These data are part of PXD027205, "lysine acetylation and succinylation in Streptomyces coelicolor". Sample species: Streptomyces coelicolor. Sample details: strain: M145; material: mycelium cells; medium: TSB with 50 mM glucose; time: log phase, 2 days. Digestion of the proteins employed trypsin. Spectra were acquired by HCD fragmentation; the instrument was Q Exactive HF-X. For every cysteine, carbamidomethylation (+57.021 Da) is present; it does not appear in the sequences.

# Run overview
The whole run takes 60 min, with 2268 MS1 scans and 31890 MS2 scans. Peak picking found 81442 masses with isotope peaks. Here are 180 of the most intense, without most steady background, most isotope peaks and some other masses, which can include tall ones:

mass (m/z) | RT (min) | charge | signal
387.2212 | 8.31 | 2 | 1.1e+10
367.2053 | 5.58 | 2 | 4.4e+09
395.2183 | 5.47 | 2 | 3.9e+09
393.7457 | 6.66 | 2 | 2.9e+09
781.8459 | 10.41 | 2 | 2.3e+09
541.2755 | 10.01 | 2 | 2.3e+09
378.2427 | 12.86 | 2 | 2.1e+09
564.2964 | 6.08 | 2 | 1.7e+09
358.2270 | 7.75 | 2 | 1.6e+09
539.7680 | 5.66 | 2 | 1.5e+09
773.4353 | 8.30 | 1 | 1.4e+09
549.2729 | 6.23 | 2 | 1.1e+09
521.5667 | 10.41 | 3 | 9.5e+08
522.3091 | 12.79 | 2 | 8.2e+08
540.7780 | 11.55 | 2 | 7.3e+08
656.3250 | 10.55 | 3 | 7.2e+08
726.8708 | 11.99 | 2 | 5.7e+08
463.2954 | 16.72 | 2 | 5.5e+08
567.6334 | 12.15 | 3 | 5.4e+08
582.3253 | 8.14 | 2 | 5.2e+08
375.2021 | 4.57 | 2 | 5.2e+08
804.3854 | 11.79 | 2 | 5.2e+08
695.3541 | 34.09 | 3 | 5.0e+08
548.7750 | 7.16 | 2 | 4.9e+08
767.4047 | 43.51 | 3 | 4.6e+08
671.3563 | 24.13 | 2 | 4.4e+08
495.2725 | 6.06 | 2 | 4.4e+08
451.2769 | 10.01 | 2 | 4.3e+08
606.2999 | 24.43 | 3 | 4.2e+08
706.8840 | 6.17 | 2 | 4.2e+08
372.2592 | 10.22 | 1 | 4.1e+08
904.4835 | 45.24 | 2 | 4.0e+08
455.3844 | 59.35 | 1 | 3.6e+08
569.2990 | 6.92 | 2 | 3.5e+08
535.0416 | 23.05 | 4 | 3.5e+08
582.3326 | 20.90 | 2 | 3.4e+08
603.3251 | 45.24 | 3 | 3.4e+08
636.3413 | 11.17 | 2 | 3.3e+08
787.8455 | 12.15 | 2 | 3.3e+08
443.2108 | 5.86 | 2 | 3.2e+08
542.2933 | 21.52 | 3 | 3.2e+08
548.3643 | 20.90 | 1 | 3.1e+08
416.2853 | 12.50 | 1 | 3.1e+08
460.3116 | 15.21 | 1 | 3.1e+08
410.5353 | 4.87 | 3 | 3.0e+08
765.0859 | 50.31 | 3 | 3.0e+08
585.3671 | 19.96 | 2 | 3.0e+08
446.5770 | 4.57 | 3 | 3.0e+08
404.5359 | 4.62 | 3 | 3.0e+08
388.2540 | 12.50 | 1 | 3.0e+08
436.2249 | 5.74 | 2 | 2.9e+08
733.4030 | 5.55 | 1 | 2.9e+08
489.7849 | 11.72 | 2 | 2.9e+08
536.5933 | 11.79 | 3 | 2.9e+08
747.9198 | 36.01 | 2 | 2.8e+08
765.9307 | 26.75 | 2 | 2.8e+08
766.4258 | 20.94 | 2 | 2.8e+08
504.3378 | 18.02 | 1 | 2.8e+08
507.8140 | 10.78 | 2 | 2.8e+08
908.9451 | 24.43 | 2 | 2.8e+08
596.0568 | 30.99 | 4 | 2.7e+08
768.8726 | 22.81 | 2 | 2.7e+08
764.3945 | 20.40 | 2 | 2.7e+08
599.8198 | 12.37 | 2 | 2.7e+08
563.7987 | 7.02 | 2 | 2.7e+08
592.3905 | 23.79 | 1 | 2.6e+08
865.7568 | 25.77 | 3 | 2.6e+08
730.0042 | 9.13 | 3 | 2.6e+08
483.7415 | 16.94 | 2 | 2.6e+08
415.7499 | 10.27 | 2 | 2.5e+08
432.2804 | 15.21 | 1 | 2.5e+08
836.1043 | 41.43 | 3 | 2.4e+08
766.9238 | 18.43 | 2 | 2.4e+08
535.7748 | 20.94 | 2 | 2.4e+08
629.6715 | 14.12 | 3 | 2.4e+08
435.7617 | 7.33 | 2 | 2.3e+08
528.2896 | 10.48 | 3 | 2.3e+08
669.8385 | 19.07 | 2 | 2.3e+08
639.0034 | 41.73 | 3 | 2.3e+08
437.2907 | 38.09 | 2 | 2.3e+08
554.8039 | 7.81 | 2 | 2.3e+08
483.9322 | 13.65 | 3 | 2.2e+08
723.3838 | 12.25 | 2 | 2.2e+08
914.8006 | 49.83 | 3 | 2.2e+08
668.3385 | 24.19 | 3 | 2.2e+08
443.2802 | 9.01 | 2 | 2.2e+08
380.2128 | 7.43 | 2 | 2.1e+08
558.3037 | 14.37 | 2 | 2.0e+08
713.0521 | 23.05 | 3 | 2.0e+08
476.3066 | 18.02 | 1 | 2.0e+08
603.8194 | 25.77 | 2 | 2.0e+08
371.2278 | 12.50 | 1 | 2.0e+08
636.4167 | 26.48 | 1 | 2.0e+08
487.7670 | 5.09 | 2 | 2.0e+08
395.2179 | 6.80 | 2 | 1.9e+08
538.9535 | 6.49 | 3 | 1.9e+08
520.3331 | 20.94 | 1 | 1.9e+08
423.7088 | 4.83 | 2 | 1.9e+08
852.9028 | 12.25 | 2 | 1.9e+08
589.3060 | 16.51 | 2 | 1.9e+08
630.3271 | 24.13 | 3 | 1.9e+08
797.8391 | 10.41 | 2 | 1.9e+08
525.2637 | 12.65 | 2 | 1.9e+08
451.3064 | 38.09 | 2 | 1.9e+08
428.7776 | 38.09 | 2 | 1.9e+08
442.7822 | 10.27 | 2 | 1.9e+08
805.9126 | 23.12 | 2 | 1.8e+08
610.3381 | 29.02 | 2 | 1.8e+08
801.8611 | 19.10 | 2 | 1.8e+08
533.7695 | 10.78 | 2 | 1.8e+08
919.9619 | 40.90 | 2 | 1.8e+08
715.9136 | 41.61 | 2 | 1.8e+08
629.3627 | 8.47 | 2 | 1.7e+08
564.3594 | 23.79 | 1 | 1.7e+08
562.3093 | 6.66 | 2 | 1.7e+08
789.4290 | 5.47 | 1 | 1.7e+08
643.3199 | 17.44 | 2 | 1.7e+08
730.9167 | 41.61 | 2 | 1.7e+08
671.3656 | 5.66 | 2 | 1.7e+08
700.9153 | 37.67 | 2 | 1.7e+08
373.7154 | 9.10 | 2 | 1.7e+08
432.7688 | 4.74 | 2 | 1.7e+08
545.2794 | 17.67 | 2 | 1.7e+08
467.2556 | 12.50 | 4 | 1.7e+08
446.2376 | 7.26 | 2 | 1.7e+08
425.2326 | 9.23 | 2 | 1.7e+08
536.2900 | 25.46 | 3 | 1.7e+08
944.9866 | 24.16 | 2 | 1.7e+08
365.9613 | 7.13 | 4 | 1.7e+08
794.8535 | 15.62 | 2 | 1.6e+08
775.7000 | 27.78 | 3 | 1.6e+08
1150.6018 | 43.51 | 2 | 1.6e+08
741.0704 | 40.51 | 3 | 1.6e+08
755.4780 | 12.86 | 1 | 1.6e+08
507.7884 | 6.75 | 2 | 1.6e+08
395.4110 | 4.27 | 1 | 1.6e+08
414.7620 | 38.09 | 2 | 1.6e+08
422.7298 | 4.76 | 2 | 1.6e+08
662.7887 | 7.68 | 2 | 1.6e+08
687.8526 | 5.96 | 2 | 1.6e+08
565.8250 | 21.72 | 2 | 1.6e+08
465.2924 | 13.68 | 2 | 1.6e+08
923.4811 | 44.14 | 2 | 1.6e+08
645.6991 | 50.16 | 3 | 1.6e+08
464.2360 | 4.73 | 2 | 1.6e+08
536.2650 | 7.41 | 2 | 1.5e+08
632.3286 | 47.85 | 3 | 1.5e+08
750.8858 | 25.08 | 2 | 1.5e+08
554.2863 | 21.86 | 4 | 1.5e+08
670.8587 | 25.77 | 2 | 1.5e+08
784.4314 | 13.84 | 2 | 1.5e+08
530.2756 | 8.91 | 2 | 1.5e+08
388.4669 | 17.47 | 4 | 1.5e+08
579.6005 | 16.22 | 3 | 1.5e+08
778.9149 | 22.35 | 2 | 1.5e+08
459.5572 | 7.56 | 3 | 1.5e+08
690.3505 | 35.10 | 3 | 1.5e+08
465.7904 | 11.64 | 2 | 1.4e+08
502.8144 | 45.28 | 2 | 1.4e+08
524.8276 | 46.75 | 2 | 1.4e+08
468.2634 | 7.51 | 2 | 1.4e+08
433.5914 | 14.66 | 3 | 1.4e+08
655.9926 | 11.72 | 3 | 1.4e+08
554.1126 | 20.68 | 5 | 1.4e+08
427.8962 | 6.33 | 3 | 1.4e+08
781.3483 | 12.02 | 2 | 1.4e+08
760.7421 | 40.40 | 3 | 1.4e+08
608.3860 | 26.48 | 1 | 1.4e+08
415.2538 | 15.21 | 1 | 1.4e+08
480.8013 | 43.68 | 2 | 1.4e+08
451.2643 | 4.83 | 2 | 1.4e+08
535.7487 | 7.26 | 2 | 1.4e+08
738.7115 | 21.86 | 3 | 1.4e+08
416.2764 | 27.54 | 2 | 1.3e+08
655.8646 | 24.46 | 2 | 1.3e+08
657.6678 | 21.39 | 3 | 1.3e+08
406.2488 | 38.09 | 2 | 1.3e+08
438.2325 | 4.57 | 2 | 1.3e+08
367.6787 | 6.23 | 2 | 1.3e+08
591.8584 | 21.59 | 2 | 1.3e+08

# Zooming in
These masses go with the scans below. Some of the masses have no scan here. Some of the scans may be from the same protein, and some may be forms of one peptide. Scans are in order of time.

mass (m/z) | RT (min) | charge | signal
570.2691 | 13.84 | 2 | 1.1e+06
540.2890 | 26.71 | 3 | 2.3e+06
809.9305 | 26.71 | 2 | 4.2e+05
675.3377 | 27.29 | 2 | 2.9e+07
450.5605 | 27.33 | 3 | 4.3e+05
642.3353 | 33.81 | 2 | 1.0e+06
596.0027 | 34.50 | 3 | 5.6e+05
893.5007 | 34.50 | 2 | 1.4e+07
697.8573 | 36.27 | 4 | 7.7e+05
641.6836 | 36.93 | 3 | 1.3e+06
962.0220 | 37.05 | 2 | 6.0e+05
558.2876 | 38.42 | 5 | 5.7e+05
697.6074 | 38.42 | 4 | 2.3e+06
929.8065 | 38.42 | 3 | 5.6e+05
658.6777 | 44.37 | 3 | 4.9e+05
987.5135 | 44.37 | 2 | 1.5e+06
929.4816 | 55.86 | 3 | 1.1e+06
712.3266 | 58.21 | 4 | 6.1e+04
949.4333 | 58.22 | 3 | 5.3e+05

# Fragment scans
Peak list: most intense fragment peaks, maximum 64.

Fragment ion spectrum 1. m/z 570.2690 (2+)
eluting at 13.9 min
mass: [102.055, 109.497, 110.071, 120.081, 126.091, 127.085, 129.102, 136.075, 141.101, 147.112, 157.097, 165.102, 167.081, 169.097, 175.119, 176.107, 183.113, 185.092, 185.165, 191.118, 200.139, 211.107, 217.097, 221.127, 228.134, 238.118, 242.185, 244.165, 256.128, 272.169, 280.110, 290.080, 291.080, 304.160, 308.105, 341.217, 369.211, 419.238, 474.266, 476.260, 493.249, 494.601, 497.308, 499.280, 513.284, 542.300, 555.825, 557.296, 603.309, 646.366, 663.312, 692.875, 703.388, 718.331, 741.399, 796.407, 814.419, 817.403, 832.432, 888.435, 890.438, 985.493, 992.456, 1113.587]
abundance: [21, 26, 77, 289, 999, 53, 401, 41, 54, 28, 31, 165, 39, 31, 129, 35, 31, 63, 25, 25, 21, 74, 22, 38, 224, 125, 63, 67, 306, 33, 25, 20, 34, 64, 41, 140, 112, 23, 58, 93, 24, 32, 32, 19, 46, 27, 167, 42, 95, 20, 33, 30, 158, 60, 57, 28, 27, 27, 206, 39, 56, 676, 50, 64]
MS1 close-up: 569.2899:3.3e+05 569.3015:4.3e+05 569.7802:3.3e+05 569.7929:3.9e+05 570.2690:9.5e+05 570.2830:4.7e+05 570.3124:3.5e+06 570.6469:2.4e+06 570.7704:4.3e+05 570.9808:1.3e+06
Marked peaks: 175.119 is y1 +R | 419.238 is y3 +PF | 476.260 is y4 +G | 646.366 is y5 +K(+42.01) | 703.388 is y6 +G | 832.432 is y7 +E | 992.456 is y8 +C | 308.105 is b2 +FC | 814.419 is y7-H2O | 280.110 is a2 | 102.055 is immonium E | 120.081 is immonium F | 126.091 is immonium K(ac)-NH3
Sequence: FCEGK(+42.01)GPFR
Confidence in the match: almost certain
From: Urocanate hydratase (hutU, Q9KZ75)

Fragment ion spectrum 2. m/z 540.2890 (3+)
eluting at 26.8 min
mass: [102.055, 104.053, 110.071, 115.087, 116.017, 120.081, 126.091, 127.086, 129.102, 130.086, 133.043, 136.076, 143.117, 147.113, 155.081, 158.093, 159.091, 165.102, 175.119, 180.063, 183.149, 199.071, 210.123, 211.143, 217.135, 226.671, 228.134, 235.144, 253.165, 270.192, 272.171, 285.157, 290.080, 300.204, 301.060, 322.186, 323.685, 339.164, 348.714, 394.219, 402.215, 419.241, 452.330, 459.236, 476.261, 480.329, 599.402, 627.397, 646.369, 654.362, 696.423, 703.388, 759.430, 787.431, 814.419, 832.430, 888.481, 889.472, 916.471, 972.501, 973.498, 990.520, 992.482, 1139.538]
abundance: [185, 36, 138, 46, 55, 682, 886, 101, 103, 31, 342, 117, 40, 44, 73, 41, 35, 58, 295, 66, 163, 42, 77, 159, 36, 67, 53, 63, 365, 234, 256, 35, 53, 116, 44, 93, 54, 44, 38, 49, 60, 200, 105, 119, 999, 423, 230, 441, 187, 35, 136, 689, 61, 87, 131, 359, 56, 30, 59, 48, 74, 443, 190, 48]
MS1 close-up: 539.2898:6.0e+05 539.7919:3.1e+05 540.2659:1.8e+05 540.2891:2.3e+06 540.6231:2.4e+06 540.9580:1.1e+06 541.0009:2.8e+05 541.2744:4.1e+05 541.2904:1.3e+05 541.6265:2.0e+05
Compared with scan 1, this peptide measures about 479.32 Da heavier. Shared peaks include scan 1's y1, y3, y4, y5, y6 and y7. Shifted by that mass: scan 1's b2 to 787.431 (b6 here).
Marked peaks: 175.119 is y1 +R | 322.186 is y2 +F | 419.241 is y3 +P | 210.123 is y3++ | 476.261 is y4 +G | 646.369 is y5 +K(+42.01) | 323.685 is y5++ | 703.388 is y6 +G | 832.430 is y7 +E | 1139.538 is y9 +FC | 270.192 is b2 +IR | 480.329 is b4 +PL | 627.397 is b5 +F | 787.431 is b6 +C | 394.219 is b6++ | 916.471 is b7 +E | 973.498 is b8 +G | 158.093 is y1-NH3 | 402.215 is y3-NH3 | 459.236 is y4-NH3 | 814.419 is y7-H2O | 253.165 is b2-NH3 | 127.086 is b2-NH3++ | 599.402 is a5 | 759.430 is a6 | 888.481 is a7 | 155.081 is GP internal | 183.149 is PL-CO internal | 211.143 is PL internal | 228.134 is GK(+42.01) internal | 285.157 is GK(+42.01)G internal | 290.080 is CE internal | 102.055 is immonium E | 120.081 is immonium F | 126.091 is immonium K(ac)-NH3 | 133.043 is immonium C(cam) | 143.117 is immonium K(ac)
Sequence: IRPLFCEGK(+42.01)GPFR
Confidence in the match: almost certain
From: Urocanate hydratase (hutU, Q9KZ75)

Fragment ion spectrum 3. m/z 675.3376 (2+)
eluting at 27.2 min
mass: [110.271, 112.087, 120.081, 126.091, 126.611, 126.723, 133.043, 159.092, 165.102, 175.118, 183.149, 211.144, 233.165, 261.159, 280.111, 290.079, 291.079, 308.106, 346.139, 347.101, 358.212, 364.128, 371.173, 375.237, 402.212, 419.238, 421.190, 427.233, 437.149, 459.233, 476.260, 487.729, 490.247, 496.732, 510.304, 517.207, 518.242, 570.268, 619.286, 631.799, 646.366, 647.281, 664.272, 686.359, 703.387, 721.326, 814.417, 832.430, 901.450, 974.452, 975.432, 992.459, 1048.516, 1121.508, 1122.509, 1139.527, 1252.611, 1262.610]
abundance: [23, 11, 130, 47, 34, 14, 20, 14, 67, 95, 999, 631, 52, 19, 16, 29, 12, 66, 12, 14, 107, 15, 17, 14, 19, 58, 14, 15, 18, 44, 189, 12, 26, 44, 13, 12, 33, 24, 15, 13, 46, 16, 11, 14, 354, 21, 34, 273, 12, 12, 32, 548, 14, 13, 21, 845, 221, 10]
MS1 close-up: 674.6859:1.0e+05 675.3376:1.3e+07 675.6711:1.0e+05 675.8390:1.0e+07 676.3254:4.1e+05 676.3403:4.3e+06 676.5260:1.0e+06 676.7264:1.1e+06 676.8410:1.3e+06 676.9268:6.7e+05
Relative to scan 1, the neutral mass is about 210.14 Da heavier. Recurring here: that scan's y1, y3, y4, y5, y6, y7 and y8. Moved by the same mass: scan 1's b2 to 518.242 (b4 here).
Marked peaks: 175.118 is y1 +R | 419.238 is y3 +PF | 476.260 is y4 +G | 646.366 is y5 +K(+42.01) | 703.387 is y6 +G | 832.430 is y7 +E | 992.459 is y8 +C | 496.732 is y8++ | 1139.527 is y9 +F | 570.268 is y9++ | 1252.611 is y10 +L | 211.144 is b2 +PL | 358.212 is b3 +F | 518.242 is b4 +C | 647.281 is b5 +E | 402.212 is y3-NH3 | 459.233 is y4-NH3 | 686.359 is y6-NH3 | 814.417 is y7-H2O | 974.452 is y8-H2O | 975.432 is y8-NH3 | 487.729 is y8-H2O++ | 1121.508 is y9-H2O | 1122.509 is y9-NH3 | 183.149 is a2 | 490.247 is a4 | 619.286 is a5 | 233.165 is LF-CO internal | 261.159 is LF internal | 280.111 is FC-CO internal | 290.079 is CE internal | 308.106 is FC internal | 347.101 is CEG internal | 421.190 is LFC internal | 437.149 is FCE internal | 517.207 is CEGK(+42.01) internal | 112.087 is immonium R-NH3 | 120.081 is immonium F | 126.091 is immonium K(ac)-NH3 | 133.043 is immonium C(cam)
Sequence: PLFCEGK(+42.01)GPFR
Confidence in the match: almost certain
From: Urocanate hydratase (hutU, Q9KZ75)

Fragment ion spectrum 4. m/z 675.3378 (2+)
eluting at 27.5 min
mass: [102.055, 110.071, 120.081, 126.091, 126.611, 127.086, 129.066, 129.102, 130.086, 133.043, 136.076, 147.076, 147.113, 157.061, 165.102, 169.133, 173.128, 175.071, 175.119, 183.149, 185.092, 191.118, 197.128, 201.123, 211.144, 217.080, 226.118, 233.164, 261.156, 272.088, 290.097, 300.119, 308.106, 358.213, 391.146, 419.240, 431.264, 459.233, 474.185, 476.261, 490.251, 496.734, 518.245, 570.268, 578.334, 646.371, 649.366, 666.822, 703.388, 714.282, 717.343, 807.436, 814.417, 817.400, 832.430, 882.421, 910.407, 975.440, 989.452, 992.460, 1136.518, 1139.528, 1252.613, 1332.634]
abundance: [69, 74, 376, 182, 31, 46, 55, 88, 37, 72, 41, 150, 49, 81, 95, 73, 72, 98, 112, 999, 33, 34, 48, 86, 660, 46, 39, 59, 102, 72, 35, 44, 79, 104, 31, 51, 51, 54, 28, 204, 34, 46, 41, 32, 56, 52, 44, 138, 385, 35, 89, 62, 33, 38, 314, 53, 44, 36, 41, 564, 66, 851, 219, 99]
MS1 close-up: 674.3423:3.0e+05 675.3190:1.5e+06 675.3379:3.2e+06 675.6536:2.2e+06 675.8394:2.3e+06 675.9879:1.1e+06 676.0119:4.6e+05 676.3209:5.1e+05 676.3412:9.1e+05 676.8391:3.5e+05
The same precursor as scan 3 and at about the same time. The peaks in common include that scan's y5, y6, y7, y8, y8++, y9, y9++ and y10.
Marked peaks: 175.119 is y1 +R | 419.240 is y3 +PF | 476.261 is y4 +G | 646.371 is y5 +K(+42.01) | 703.388 is y6 +G | 832.430 is y7 +E | 992.460 is y8 +C | 496.734 is y8++ | 1139.528 is y9 +F | 570.268 is y9++ | 1252.613 is y10 +L | 211.144 is b2 +PL | 358.213 is b3 +F | 518.245 is b4 +C | 459.233 is y4-NH3 | 814.417 is y7-H2O | 975.440 is y8-NH3 | 183.149 is a2 | 490.251 is a4 | 666.822 is precursor-NH3++ | 308.106 is FC internal | 102.055 is immonium E | 120.081 is immonium F | 126.091 is immonium K(ac)-NH3 | 133.043 is immonium C(cam)
Sequence: PLFCEGK(+42.01)GPFR
Confidence in the match: almost certain
From: Urocanate hydratase (hutU, Q9KZ75)

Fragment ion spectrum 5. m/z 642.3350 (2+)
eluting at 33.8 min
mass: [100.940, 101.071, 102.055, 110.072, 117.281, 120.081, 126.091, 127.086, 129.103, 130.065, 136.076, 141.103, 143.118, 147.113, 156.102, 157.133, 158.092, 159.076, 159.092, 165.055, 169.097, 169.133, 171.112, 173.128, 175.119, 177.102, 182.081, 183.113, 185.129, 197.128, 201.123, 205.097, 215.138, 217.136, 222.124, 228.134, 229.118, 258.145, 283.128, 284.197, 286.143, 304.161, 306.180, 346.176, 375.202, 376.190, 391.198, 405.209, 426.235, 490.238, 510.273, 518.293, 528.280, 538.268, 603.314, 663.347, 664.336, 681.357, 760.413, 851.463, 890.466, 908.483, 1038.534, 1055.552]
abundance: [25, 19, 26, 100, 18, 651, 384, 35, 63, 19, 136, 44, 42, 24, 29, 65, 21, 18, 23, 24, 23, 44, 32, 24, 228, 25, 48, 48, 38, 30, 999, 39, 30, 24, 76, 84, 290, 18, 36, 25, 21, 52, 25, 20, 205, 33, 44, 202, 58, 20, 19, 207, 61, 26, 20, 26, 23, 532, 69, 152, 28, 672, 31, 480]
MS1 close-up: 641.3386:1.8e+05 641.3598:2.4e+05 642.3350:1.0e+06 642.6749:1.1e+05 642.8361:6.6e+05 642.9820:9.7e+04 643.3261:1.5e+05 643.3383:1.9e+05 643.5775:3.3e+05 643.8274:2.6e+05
Marked peaks: 175.119 is y1 +R | 304.161 is y2 +E | 405.209 is y3 +T | 518.293 is y4 +L | 681.357 is y5 +Y | 851.463 is y6 +K(+42.01) | 426.235 is y6++ | 908.483 is y7 +G | 1055.552 is y8 +F | 528.280 is y8++ | 229.118 is b2 +DI | 376.190 is b3 +F | 603.314 is b5 +GK(+42.01) | 158.092 is y1-NH3 | 663.347 is y5-H2O | 664.336 is y5-NH3 | 890.466 is y7-H2O | 1038.534 is y8-NH3 | 201.123 is a2 | 177.102 is FG-CO internal | 197.128 is LT-H2O internal | 205.097 is FG internal | 215.138 is LT internal | 228.134 is GK(+42.01) internal | 375.202 is FGK(+42.01) internal | 391.198 is GK(+42.01)Y internal | 538.268 is FGK(+42.01)Y internal | 102.055 is immonium E | 120.081 is immonium F | 126.091 is immonium K(ac)-NH3 | 136.076 is immonium Y | 143.118 is immonium K(ac)
Sequence: DIFGK(+42.01)YLTER
Confidence in the match: almost certain
From: Proteasome-associated ATPase (arc, Q9RJ58)

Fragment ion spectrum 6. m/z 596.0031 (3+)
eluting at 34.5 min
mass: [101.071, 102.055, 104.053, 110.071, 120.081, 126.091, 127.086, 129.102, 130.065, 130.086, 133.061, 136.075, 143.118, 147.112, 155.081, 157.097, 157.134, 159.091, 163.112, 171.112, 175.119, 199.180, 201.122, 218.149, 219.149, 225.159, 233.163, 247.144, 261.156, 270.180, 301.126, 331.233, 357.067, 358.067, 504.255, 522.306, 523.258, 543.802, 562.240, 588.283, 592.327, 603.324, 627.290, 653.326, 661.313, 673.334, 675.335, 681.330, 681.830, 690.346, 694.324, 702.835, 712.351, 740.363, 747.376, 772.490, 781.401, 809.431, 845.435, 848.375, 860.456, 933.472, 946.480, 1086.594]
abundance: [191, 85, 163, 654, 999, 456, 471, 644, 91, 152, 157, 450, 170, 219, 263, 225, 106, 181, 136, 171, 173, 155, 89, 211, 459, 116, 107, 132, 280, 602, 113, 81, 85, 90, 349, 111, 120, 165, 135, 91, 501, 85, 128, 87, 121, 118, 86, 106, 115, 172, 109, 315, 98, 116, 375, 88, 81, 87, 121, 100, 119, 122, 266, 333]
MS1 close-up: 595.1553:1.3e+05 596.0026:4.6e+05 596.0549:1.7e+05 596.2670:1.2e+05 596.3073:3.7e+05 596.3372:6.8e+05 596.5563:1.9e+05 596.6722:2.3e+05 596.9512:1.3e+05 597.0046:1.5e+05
Marked peaks: 147.112 is y1 +K | 218.149 is y2 +A | 331.233 is y3 +I | 772.490 is y7 | 1086.594 is y10 +PGC | 543.802 is y10++ | 592.327 is y11++ +P | 157.097 is b2 +GV | 270.180 is b3 +L | 130.086 is y1-NH3 | 201.122 is y2-NH3 | 129.102 is a2 | 126.091 is immonium K(ac)-NH3 | 136.075 is immonium Y | 143.118 is immonium K(ac)
Sequence: GVLLYGPPGCGK(+42.01)TLIAK
Confidence in the match: almost certain
From: Proteasome-associated ATPase (arc, Q9RJ58)

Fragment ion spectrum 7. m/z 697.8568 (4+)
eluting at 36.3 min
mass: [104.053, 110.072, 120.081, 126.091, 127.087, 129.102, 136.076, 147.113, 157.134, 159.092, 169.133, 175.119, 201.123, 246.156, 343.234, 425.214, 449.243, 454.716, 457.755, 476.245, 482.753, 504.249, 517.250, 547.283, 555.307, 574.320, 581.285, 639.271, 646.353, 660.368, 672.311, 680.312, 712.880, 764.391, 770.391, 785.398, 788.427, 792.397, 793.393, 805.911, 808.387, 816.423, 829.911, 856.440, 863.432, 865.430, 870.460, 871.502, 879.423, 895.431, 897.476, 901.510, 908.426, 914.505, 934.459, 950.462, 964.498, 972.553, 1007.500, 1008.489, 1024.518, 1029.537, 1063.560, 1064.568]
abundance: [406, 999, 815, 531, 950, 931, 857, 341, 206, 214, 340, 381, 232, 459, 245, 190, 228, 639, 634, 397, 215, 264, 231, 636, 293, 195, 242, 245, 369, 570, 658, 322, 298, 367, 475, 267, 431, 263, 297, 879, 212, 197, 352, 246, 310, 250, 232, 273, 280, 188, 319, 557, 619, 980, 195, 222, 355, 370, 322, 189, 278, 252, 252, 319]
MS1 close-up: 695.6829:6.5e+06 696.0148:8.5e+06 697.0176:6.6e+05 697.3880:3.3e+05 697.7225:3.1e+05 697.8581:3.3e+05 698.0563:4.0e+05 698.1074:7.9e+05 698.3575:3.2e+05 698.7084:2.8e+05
Marked peaks: 175.119 is y1 +R | 246.156 is y2 +A | 476.245 is y4 +TE | 547.283 is y5 +A | 660.368 is y6 +L | 788.427 is y7 +Q | 901.510 is y8 +L | 972.553 is y9 +A | 555.307 is y10++ +H | 712.880 is y13++ +SLD | 770.391 is y14++ +D | 805.911 is y15++ +A | 517.250 is b4 | 680.312 is b5 +Y | 793.393 is b6 +L | 908.426 is b7 +D | 454.716 is b7++ | 1007.500 is b8 +V | 504.249 is b8++ | 201.123 is SL internal | 110.072 is immonium H | 126.091 is immonium K(ac)-NH3 | 136.076 is immonium Y
Sequence: IEHHYLDVK(+42.01)ADSLDHALQLATEAR isolated at M+1
Confidence in the match: almost certain
From: Urocanate hydratase (hutU, Q9KZ75)

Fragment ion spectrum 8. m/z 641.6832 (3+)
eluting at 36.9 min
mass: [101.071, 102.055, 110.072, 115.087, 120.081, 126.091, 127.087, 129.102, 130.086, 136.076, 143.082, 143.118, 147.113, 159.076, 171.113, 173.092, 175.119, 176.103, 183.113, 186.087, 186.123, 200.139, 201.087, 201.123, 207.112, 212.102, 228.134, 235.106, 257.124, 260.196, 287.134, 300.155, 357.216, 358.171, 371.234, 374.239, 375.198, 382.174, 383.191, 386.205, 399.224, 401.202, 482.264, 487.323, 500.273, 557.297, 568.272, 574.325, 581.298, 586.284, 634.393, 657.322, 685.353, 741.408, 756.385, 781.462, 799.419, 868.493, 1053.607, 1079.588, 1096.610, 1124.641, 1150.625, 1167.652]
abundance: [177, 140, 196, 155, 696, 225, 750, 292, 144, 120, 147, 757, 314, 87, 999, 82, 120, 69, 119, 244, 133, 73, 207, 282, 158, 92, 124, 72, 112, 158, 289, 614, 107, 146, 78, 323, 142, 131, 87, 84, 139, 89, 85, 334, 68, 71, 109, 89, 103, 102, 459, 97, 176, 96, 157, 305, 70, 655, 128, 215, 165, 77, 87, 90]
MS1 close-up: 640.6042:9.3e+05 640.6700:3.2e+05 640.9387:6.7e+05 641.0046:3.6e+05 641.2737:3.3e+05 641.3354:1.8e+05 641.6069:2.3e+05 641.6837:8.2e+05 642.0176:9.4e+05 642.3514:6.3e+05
Marked peaks: 147.113 is y1 +K | 260.196 is y2 +I | 374.239 is y3 +N | 487.323 is y4 +L | 634.393 is y5 +F | 781.462 is y6 +F | 868.493 is y7 +S | 1096.610 is y9 +GK(+43.01) | 1167.652 is y10 +A | 171.113 is b2 +VA | 300.155 is b3 +E | 399.224 is b4 +V | 500.273 is b5 +T | 557.297 is b6 +G | 685.353 is b7 +Q | 756.385 is b8 +A | 129.102 is y1-H2O | 130.086 is y1-NH3 | 357.216 is y3-NH3 | 1079.588 is y9-NH3 | 1150.625 is y10-NH3 | 482.264 is b5-H2O | 143.118 is a2 | 115.087 is AA-CO internal | 143.082 is AA internal | 159.076 is TG internal | 173.092 is AE-CO internal | 183.113 is VT-H2O internal | 186.087 is GQ internal | 200.139 is LN-CO internal | 201.087 is AE internal | 201.123 is VT internal | 207.112 is SF-CO internal | 228.134 is LN internal | 235.106 is SF internal | 257.124 is GQA internal | 287.134 is TGQ internal | 358.171 is TGQA internal | 382.174 is SFF internal | 386.205 is VTGQ internal | 401.202 is AEVT internal | 101.071 is immonium Q | 102.055 is immonium E | 120.081 is immonium F
Sequence: VAEVTGQAAGK(+43.01)SFFLNIK
Confidence in the match: highly likely
From: Proteasome-associated ATPase (arc, Q9RJ58)

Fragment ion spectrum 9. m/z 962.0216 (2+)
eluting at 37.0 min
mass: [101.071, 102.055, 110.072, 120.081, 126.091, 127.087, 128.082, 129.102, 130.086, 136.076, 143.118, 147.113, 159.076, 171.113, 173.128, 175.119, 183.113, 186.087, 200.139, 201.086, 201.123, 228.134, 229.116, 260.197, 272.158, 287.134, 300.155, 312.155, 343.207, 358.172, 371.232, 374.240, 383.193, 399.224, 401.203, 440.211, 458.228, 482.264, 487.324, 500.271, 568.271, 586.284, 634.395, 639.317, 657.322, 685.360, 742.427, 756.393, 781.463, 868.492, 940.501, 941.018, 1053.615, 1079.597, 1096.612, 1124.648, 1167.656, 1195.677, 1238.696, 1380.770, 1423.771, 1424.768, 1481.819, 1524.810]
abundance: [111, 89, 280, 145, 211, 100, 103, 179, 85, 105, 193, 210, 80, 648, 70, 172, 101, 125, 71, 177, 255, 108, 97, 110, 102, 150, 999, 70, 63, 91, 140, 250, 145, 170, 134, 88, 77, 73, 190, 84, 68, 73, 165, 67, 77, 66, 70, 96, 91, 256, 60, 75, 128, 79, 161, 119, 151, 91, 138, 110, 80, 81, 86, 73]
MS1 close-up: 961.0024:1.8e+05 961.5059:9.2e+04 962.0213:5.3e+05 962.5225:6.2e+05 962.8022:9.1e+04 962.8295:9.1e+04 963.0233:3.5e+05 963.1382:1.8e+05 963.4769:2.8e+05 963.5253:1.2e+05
Same neutral mass as scan 8, at another charge and at about the same time. Recurring here: scan 8's y2, y3, y4, y5, y6, y7, y9 and y10.
Marked peaks: 147.113 is y1 +K | 260.197 is y2 +I | 374.240 is y3 +N | 487.324 is y4 +L | 634.395 is y5 +F | 781.463 is y6 +F | 868.492 is y7 +S | 1096.612 is y9 +GK(+43.01) | 1167.656 is y10 +A | 1238.696 is y11 +A | 1423.771 is y13 +GQ | 1524.810 is y14 +T | 171.113 is b2 +VA | 300.155 is b3 +E | 399.224 is b4 +V | 500.271 is b5 +T | 756.393 is b8 +GQA | 129.102 is y1-H2O | 130.086 is y1-NH3 | 1079.597 is y9-NH3 | 482.264 is b5-H2O | 143.118 is a2 | 272.158 is a3 | 371.232 is a4 | 159.076 is TG internal | 173.128 is VT-CO internal | 183.113 is VT-H2O internal | 186.087 is GQ internal | 200.139 is LN-CO internal | 201.086 is AE internal | 201.123 is VT internal | 228.134 is LN internal | 229.116 is EV internal | 287.134 is TGQ internal | 358.172 is TGQA internal | 401.203 is AEVT internal | 101.071 is immonium Q | 102.055 is immonium E | 120.081 is immonium F | 1424.768 is y13 isotope
Sequence: VAEVTGQAAGK(+43.01)SFFLNIK
Confidence in the match: highly likely
From: Proteasome-associated ATPase (arc, Q9RJ58)

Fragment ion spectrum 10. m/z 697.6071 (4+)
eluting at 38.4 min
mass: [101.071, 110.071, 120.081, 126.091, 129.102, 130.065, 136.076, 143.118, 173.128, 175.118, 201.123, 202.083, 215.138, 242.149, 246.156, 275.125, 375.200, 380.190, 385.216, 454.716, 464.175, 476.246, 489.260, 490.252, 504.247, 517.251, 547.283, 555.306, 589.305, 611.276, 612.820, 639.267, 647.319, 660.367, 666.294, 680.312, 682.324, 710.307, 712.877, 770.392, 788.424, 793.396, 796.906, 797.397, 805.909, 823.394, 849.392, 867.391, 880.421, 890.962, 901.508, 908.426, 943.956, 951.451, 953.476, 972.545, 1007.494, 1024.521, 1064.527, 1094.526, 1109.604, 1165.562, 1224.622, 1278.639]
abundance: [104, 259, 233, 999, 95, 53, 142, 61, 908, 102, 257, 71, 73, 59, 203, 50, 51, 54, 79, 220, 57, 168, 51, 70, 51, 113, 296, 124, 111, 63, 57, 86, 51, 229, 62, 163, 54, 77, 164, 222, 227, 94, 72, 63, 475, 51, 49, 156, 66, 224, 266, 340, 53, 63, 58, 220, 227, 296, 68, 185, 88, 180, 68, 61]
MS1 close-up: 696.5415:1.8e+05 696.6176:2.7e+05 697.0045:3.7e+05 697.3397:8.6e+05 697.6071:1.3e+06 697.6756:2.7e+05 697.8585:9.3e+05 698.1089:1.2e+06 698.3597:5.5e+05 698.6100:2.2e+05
Marked peaks: 175.118 is y1 +R | 246.156 is y2 +A | 375.200 is y3 +E | 476.246 is y4 +T | 547.283 is y5 +A | 660.367 is y6 +L | 788.424 is y7 +Q | 901.508 is y8 +L | 972.545 is y9 +A | 1109.604 is y10 +H | 555.306 is y10++ | 1224.622 is y11 +D | 612.820 is y11++ | 712.877 is y13++ +SL | 770.392 is y14++ +D | 805.909 is y15++ +A | 890.962 is y16++ +K(+42.01) | 380.190 is b3 +IEH | 517.251 is b4 +H | 680.312 is b5 +Y | 793.396 is b6 +L | 908.426 is b7 +D | 454.716 is b7++ | 1007.494 is b8 +V | 504.247 is b8++ | 589.305 is b9++ +K(+42.01) | 943.956 is b16++ | 1064.527 is b18++ +LQ | 796.906 is y15-H2O++ | 797.397 is y15-NH3++ | 215.138 is a2 | 173.128 is SL-CO internal | 201.123 is SL internal | 242.149 is K(+42.01)A internal | 275.125 is HH internal | 101.071 is immonium Q | 110.071 is immonium H | 126.091 is immonium K(ac)-NH3 | 136.076 is immonium Y | 143.118 is immonium K(ac)
Sequence: IEHHYLDVK(+42.01)ADSLDHALQLATEAR
Confidence in the match: almost certain
From: Urocanate hydratase (hutU, Q9KZ75)

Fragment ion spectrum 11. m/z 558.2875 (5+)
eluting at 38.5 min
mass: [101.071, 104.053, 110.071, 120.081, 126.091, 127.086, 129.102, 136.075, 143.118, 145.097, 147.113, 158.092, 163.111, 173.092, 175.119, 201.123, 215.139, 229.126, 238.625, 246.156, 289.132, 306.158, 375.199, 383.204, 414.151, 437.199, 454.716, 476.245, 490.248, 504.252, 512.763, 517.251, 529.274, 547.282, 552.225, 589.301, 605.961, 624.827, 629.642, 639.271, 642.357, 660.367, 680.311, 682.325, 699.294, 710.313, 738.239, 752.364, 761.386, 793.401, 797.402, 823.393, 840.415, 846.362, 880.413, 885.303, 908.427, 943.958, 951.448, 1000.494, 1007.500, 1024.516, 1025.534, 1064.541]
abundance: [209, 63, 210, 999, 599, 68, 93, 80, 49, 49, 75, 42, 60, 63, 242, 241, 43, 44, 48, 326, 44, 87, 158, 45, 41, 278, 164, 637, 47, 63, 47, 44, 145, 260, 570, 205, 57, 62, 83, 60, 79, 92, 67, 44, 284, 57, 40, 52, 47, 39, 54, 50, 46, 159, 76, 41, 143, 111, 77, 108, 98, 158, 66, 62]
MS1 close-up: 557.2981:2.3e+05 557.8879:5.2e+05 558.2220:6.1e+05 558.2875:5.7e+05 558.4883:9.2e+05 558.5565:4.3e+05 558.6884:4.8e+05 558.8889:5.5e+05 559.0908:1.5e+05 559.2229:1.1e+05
Same neutral mass as scan 10, in a different charge state and at about the same time. The peaks in common include that scan's b16++, b18++, y1, y2, y3, y4, y5 and y6.
Marked peaks: 175.119 is y1 +R | 246.156 is y2 +A | 375.199 is y3 +E | 476.245 is y4 +T | 238.625 is y4++ | 547.282 is y5 +A | 660.367 is y6 +L | 517.251 is b4 | 680.311 is b5 +Y | 793.401 is b6 +L | 908.427 is b7 +D | 454.716 is b7++ | 1007.500 is b8 +V | 504.252 is b8++ | 589.301 is b9++ +K(+42.01) | 624.827 is b10++ +A | 682.325 is b11++ +D | 605.961 is b15+++ | 943.958 is b16++ +A | 629.642 is b16+++ | 1000.494 is b17++ +L | 1064.541 is b18++ +Q | 158.092 is y1-NH3 | 229.126 is y2-NH3 | 529.274 is y5-H2O | 642.357 is y6-H2O | 761.386 is y14-H2O++ | 797.402 is y15-NH3++ | 215.139 is a2 | 145.097 is AT-CO internal | 173.092 is AT internal | 201.123 is SL internal | 101.071 is immonium Q | 110.071 is immonium H | 126.091 is immonium K(ac)-NH3 | 136.075 is immonium Y | 143.118 is immonium K(ac)
Sequence: IEHHYLDVK(+42.01)ADSLDHALQLATEAR
Confidence in the match: almost certain
From: Urocanate hydratase (hutU, Q9KZ75)

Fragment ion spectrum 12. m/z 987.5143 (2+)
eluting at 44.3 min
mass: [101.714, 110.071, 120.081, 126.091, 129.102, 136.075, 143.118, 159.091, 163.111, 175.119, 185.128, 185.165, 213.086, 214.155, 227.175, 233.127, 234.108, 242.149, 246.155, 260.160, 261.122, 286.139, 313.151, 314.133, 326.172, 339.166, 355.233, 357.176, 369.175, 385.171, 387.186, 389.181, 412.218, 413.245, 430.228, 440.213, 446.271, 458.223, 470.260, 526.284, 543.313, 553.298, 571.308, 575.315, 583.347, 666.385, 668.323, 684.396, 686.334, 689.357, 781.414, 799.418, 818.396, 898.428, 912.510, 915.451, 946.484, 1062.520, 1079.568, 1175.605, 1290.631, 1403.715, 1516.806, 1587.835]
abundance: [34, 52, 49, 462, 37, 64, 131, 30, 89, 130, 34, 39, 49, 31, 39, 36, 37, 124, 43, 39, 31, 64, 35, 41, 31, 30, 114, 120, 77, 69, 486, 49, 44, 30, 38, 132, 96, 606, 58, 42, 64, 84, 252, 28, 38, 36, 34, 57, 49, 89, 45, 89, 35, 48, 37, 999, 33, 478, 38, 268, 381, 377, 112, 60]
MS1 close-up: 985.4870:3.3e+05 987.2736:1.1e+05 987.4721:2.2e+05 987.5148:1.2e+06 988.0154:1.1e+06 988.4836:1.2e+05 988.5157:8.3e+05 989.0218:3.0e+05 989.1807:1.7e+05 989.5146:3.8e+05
Marked peaks: 175.119 is y1 +R | 246.155 is y2 +A | 446.271 is y4 +SL | 575.315 is y5 +E | 689.357 is y6 +N | 818.396 is y7 +E | 915.451 is y8 +P | 1062.520 is y9 +F | 1175.605 is y10 +L | 1290.631 is y11 +D | 1403.715 is y12 +L | 1516.806 is y13 +I | 1587.835 is y14 +A | 387.186 is b3 +TDK(+42.01) | 458.223 is b4 +A | 571.308 is b5 +I | 684.396 is b6 +L | 799.418 is b7 +D | 912.510 is b8 +L | 898.428 is y8-NH3 | 369.175 is b3-H2O | 440.213 is b4-H2O | 553.298 is b5-H2O | 666.385 is b6-H2O | 781.414 is b7-H2O | 430.228 is a4 | 543.313 is a5 | 185.128 is AI internal | 214.155 is K(+42.01)A-CO internal | 227.175 is IL internal | 242.149 is K(+42.01)A internal | 286.139 is DK(+42.01) internal | 355.233 is K(+42.01)AI internal | 357.176 is DK(+42.01)A internal | 470.260 is DK(+42.01)AI internal | 120.081 is immonium F | 126.091 is immonium K(ac)-NH3 | 143.118 is immonium K(ac)
Sequence: TDK(+42.01)AILDLFPENESLAR
Confidence in the match: almost certain
From: Urocanate hydratase (hutU, Q9KZ75)

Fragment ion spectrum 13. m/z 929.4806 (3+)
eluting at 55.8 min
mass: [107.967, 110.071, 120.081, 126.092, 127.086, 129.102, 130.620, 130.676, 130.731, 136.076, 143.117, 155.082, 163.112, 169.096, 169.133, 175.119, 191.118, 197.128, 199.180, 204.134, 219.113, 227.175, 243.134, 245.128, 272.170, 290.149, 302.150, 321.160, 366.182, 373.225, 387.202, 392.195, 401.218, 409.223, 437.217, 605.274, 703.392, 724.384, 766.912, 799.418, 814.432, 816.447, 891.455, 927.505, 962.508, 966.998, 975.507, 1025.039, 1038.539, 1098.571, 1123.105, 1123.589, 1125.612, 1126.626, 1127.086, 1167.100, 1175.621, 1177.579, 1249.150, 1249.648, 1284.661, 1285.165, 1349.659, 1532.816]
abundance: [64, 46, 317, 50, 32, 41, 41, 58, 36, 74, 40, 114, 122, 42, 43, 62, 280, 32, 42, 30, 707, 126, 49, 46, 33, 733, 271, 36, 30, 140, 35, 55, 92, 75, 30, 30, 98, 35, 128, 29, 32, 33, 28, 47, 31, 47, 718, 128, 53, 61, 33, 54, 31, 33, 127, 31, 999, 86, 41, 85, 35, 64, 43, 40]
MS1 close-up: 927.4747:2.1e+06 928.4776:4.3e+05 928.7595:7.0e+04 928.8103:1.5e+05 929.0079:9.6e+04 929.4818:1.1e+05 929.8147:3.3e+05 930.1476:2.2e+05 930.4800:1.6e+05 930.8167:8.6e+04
Marked peaks: 175.119 is y1 +R | 703.392 is y6 | 1349.659 is y11 | 891.455 is y14++ +YIR | 975.507 is y16++ +PA | 1025.039 is y17++ +V | 1098.571 is y18++ +F | 1127.086 is y19++ +G | 1175.621 is y20++ +P | 1249.150 is y21++ +F | 1284.661 is y22++ +A | 219.113 is b2 +AF | 290.149 is b3 +A | 437.217 is b4 +F | 814.432 is y7-H2O | 966.998 is y16-NH3++ | 1167.100 is y20-NH3++ | 191.118 is a2 | 409.223 is a4 | 127.086 is PG-CO internal | 155.082 is PG internal | 169.096 is PA internal | 169.133 is VP-CO internal | 197.128 is VP internal | 245.128 is FP internal | 302.150 is FPG internal | 366.182 is FAF internal | 401.218 is PGFV internal | 120.081 is immonium F | 126.092 is immonium K(ac)-NH3 | 136.076 is immonium Y | 143.117 is immonium K(ac) | 1249.648 is y21++ isotope | 1285.165 is y22++ isotope
Sequence: AFAFPGFVPAYIRPLFCEGK(+42.01)GPFR
Confidence in the match: highly likely
From: Urocanate hydratase (hutU, Q9KZ75)

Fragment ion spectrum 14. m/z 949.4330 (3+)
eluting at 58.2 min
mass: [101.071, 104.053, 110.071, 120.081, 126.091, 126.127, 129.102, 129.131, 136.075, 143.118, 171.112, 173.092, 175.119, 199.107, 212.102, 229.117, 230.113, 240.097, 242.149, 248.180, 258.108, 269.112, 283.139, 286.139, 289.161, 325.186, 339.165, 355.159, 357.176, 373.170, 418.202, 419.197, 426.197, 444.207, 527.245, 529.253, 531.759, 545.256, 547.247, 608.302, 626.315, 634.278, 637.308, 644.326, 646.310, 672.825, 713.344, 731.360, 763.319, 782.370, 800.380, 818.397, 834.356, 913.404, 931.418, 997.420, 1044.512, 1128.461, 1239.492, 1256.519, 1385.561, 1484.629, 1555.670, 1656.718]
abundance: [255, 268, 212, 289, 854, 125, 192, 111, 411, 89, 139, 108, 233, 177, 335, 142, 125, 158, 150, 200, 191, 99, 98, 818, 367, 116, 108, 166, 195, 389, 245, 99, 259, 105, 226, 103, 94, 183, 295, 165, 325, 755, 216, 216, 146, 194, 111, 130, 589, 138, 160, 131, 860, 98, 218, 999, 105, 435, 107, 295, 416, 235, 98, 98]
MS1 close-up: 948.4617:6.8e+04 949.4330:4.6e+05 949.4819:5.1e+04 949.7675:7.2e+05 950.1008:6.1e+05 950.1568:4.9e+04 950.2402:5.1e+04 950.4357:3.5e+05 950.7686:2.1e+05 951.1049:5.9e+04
Marked peaks: 175.119 is y1 +R | 289.161 is y2 +N | 418.202 is y3 +E | 547.247 is y4 +E | 634.278 is y5 +S | 763.319 is y6 +E | 834.356 is y7 +A | 997.420 is y8 +Y | 1128.461 is y9 +M | 1256.519 is y10 +Q | 1385.561 is y11 +E | 1484.629 is y12 +V | 1555.670 is y13 +A | 1656.718 is y14 +T | 286.139 is b2 +DK(+42.01) | 373.170 is b3 +S | 444.207 is b4 +A | 545.256 is b5 +T | 644.326 is b6 +V | 731.360 is b7 +S | 531.759 is b10++ +SMI | 646.310 is b12++ +QT | 1239.492 is y10-NH3 | 269.112 is b2-NH3 | 355.159 is b3-H2O | 426.197 is b4-H2O | 527.245 is b5-H2O | 626.315 is b6-H2O | 713.344 is b7-H2O | 357.176 is b7-H2O++ | 800.380 is b8-H2O | 931.418 is b9-H2O | 637.308 is b12-H2O++ | 672.825 is b13-H2O++ | 171.112 is AV internal | 173.092 is AT internal | 212.102 is QT-H2O internal | 229.117 is VE internal | 230.113 is QT internal | 240.097 is EQ-H2O internal | 242.149 is IQ internal | 258.108 is EQ internal | 419.197 is SSMI internal | 101.071 is immonium Q | 104.053 is immonium M | 126.091 is immonium K(ac)-NH3 | 136.075 is immonium Y | 143.118 is immonium K(ac)
Sequence: DK(+42.01)SATVSSMIQTAVEQMYAESEENR
Confidence in the match: almost certain
From: Proteasome-associated ATPase (arc, Q9RJ58)

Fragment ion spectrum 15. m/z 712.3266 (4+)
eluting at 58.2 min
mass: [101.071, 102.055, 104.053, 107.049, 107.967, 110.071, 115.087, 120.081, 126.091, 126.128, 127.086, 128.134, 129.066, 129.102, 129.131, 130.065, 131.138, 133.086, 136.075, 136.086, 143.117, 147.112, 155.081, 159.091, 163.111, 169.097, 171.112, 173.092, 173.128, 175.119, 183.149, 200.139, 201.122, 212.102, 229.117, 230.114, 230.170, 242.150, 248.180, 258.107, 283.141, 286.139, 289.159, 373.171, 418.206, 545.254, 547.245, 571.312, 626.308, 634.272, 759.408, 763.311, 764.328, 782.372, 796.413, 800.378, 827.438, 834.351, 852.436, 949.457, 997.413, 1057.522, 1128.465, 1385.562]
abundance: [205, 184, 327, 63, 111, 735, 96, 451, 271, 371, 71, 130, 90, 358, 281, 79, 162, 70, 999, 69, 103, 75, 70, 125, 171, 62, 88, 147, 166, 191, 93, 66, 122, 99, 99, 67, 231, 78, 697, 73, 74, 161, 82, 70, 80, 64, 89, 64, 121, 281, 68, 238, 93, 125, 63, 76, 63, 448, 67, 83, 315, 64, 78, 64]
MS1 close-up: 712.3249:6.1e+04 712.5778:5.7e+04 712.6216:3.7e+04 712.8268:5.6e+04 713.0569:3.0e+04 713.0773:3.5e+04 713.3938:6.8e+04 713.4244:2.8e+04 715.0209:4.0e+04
Same neutral mass as scan 14, in a different charge state and at about the same time. The peaks in common include scan 14's y3, y4, y5, y6, y7, y8, y9 and y11.
Marked peaks: 175.119 is y1 +R | 289.159 is y2 +N | 418.206 is y3 +E | 547.245 is y4 +E | 634.272 is y5 +S | 763.311 is y6 +E | 834.351 is y7 +A | 997.413 is y8 +Y | 1128.465 is y9 +M | 1385.562 is y11 +EQ | 286.139 is b2 +DK(+42.01) | 373.171 is b3 +S | 545.254 is b5 +AT | 626.308 is b6-H2O | 800.378 is b8-H2O | 101.071 is immonium Q | 102.055 is immonium E | 104.053 is immonium M | 126.091 is immonium K(ac)-NH3 | 136.075 is immonium Y | 143.117 is immonium K(ac)
Sequence: DK(+42.01)SATVSSMIQTAVEQMYAESEENR
Confidence in the match: almost certain
From: Proteasome-associated ATPase (arc, Q9RJ58)

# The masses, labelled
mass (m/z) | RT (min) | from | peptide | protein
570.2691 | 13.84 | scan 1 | FCEGK(+42.01)GPFR | hutU
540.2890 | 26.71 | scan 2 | IRPLFCEGK(+42.01)GPFR | hutU
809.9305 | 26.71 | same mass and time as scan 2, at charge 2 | IRPLFCEGK(+42.01)GPFR | hutU
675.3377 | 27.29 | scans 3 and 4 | PLFCEGK(+42.01)GPFR | hutU
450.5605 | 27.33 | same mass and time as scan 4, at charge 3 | PLFCEGK(+42.01)GPFR | hutU
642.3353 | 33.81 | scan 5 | DIFGK(+42.01)YLTER | arc
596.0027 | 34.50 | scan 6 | GVLLYGPPGCGK(+42.01)TLIAK | arc
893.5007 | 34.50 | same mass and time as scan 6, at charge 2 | GVLLYGPPGCGK(+42.01)TLIAK | arc
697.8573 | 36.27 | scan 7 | IEHHYLDVK(+42.01)ADSLDHALQLATEAR isolated at M+1 | hutU
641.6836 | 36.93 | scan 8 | VAEVTGQAAGK(+43.01)SFFLNIK | arc
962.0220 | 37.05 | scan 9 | VAEVTGQAAGK(+43.01)SFFLNIK | arc
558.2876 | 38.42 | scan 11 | IEHHYLDVK(+42.01)ADSLDHALQLATEAR | hutU
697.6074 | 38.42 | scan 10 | IEHHYLDVK(+42.01)ADSLDHALQLATEAR | hutU
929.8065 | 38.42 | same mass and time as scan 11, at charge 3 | IEHHYLDVK(+42.01)ADSLDHALQLATEAR | hutU
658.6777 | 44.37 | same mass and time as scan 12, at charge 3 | TDK(+42.01)AILDLFPENESLAR | hutU
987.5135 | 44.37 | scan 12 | TDK(+42.01)AILDLFPENESLAR | hutU
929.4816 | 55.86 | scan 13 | AFAFPGFVPAYIRPLFCEGK(+42.01)GPFR | hutU
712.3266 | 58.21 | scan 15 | DK(+42.01)SATVSSMIQTAVEQMYAESEENR | arc
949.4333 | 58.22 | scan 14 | DK(+42.01)SATVSSMIQTAVEQMYAESEENR | arc

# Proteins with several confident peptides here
- Scans 1, 2, 3, 4, 7, 10, 11, 12 and 13: 6 peptides of Urocanate hydratase (hutU, Q9KZ75). These scans cover residues 202-225, 333-356 and 370-386 of its 572 residues.
- Scans 5, 6, 8, 9, 14 and 15: 4 peptides of Proteasome-associated ATPase (arc, Q9RJ58). These scans cover residues 268-284, 294-311, 425-434 and 448-472 of its 588 residues.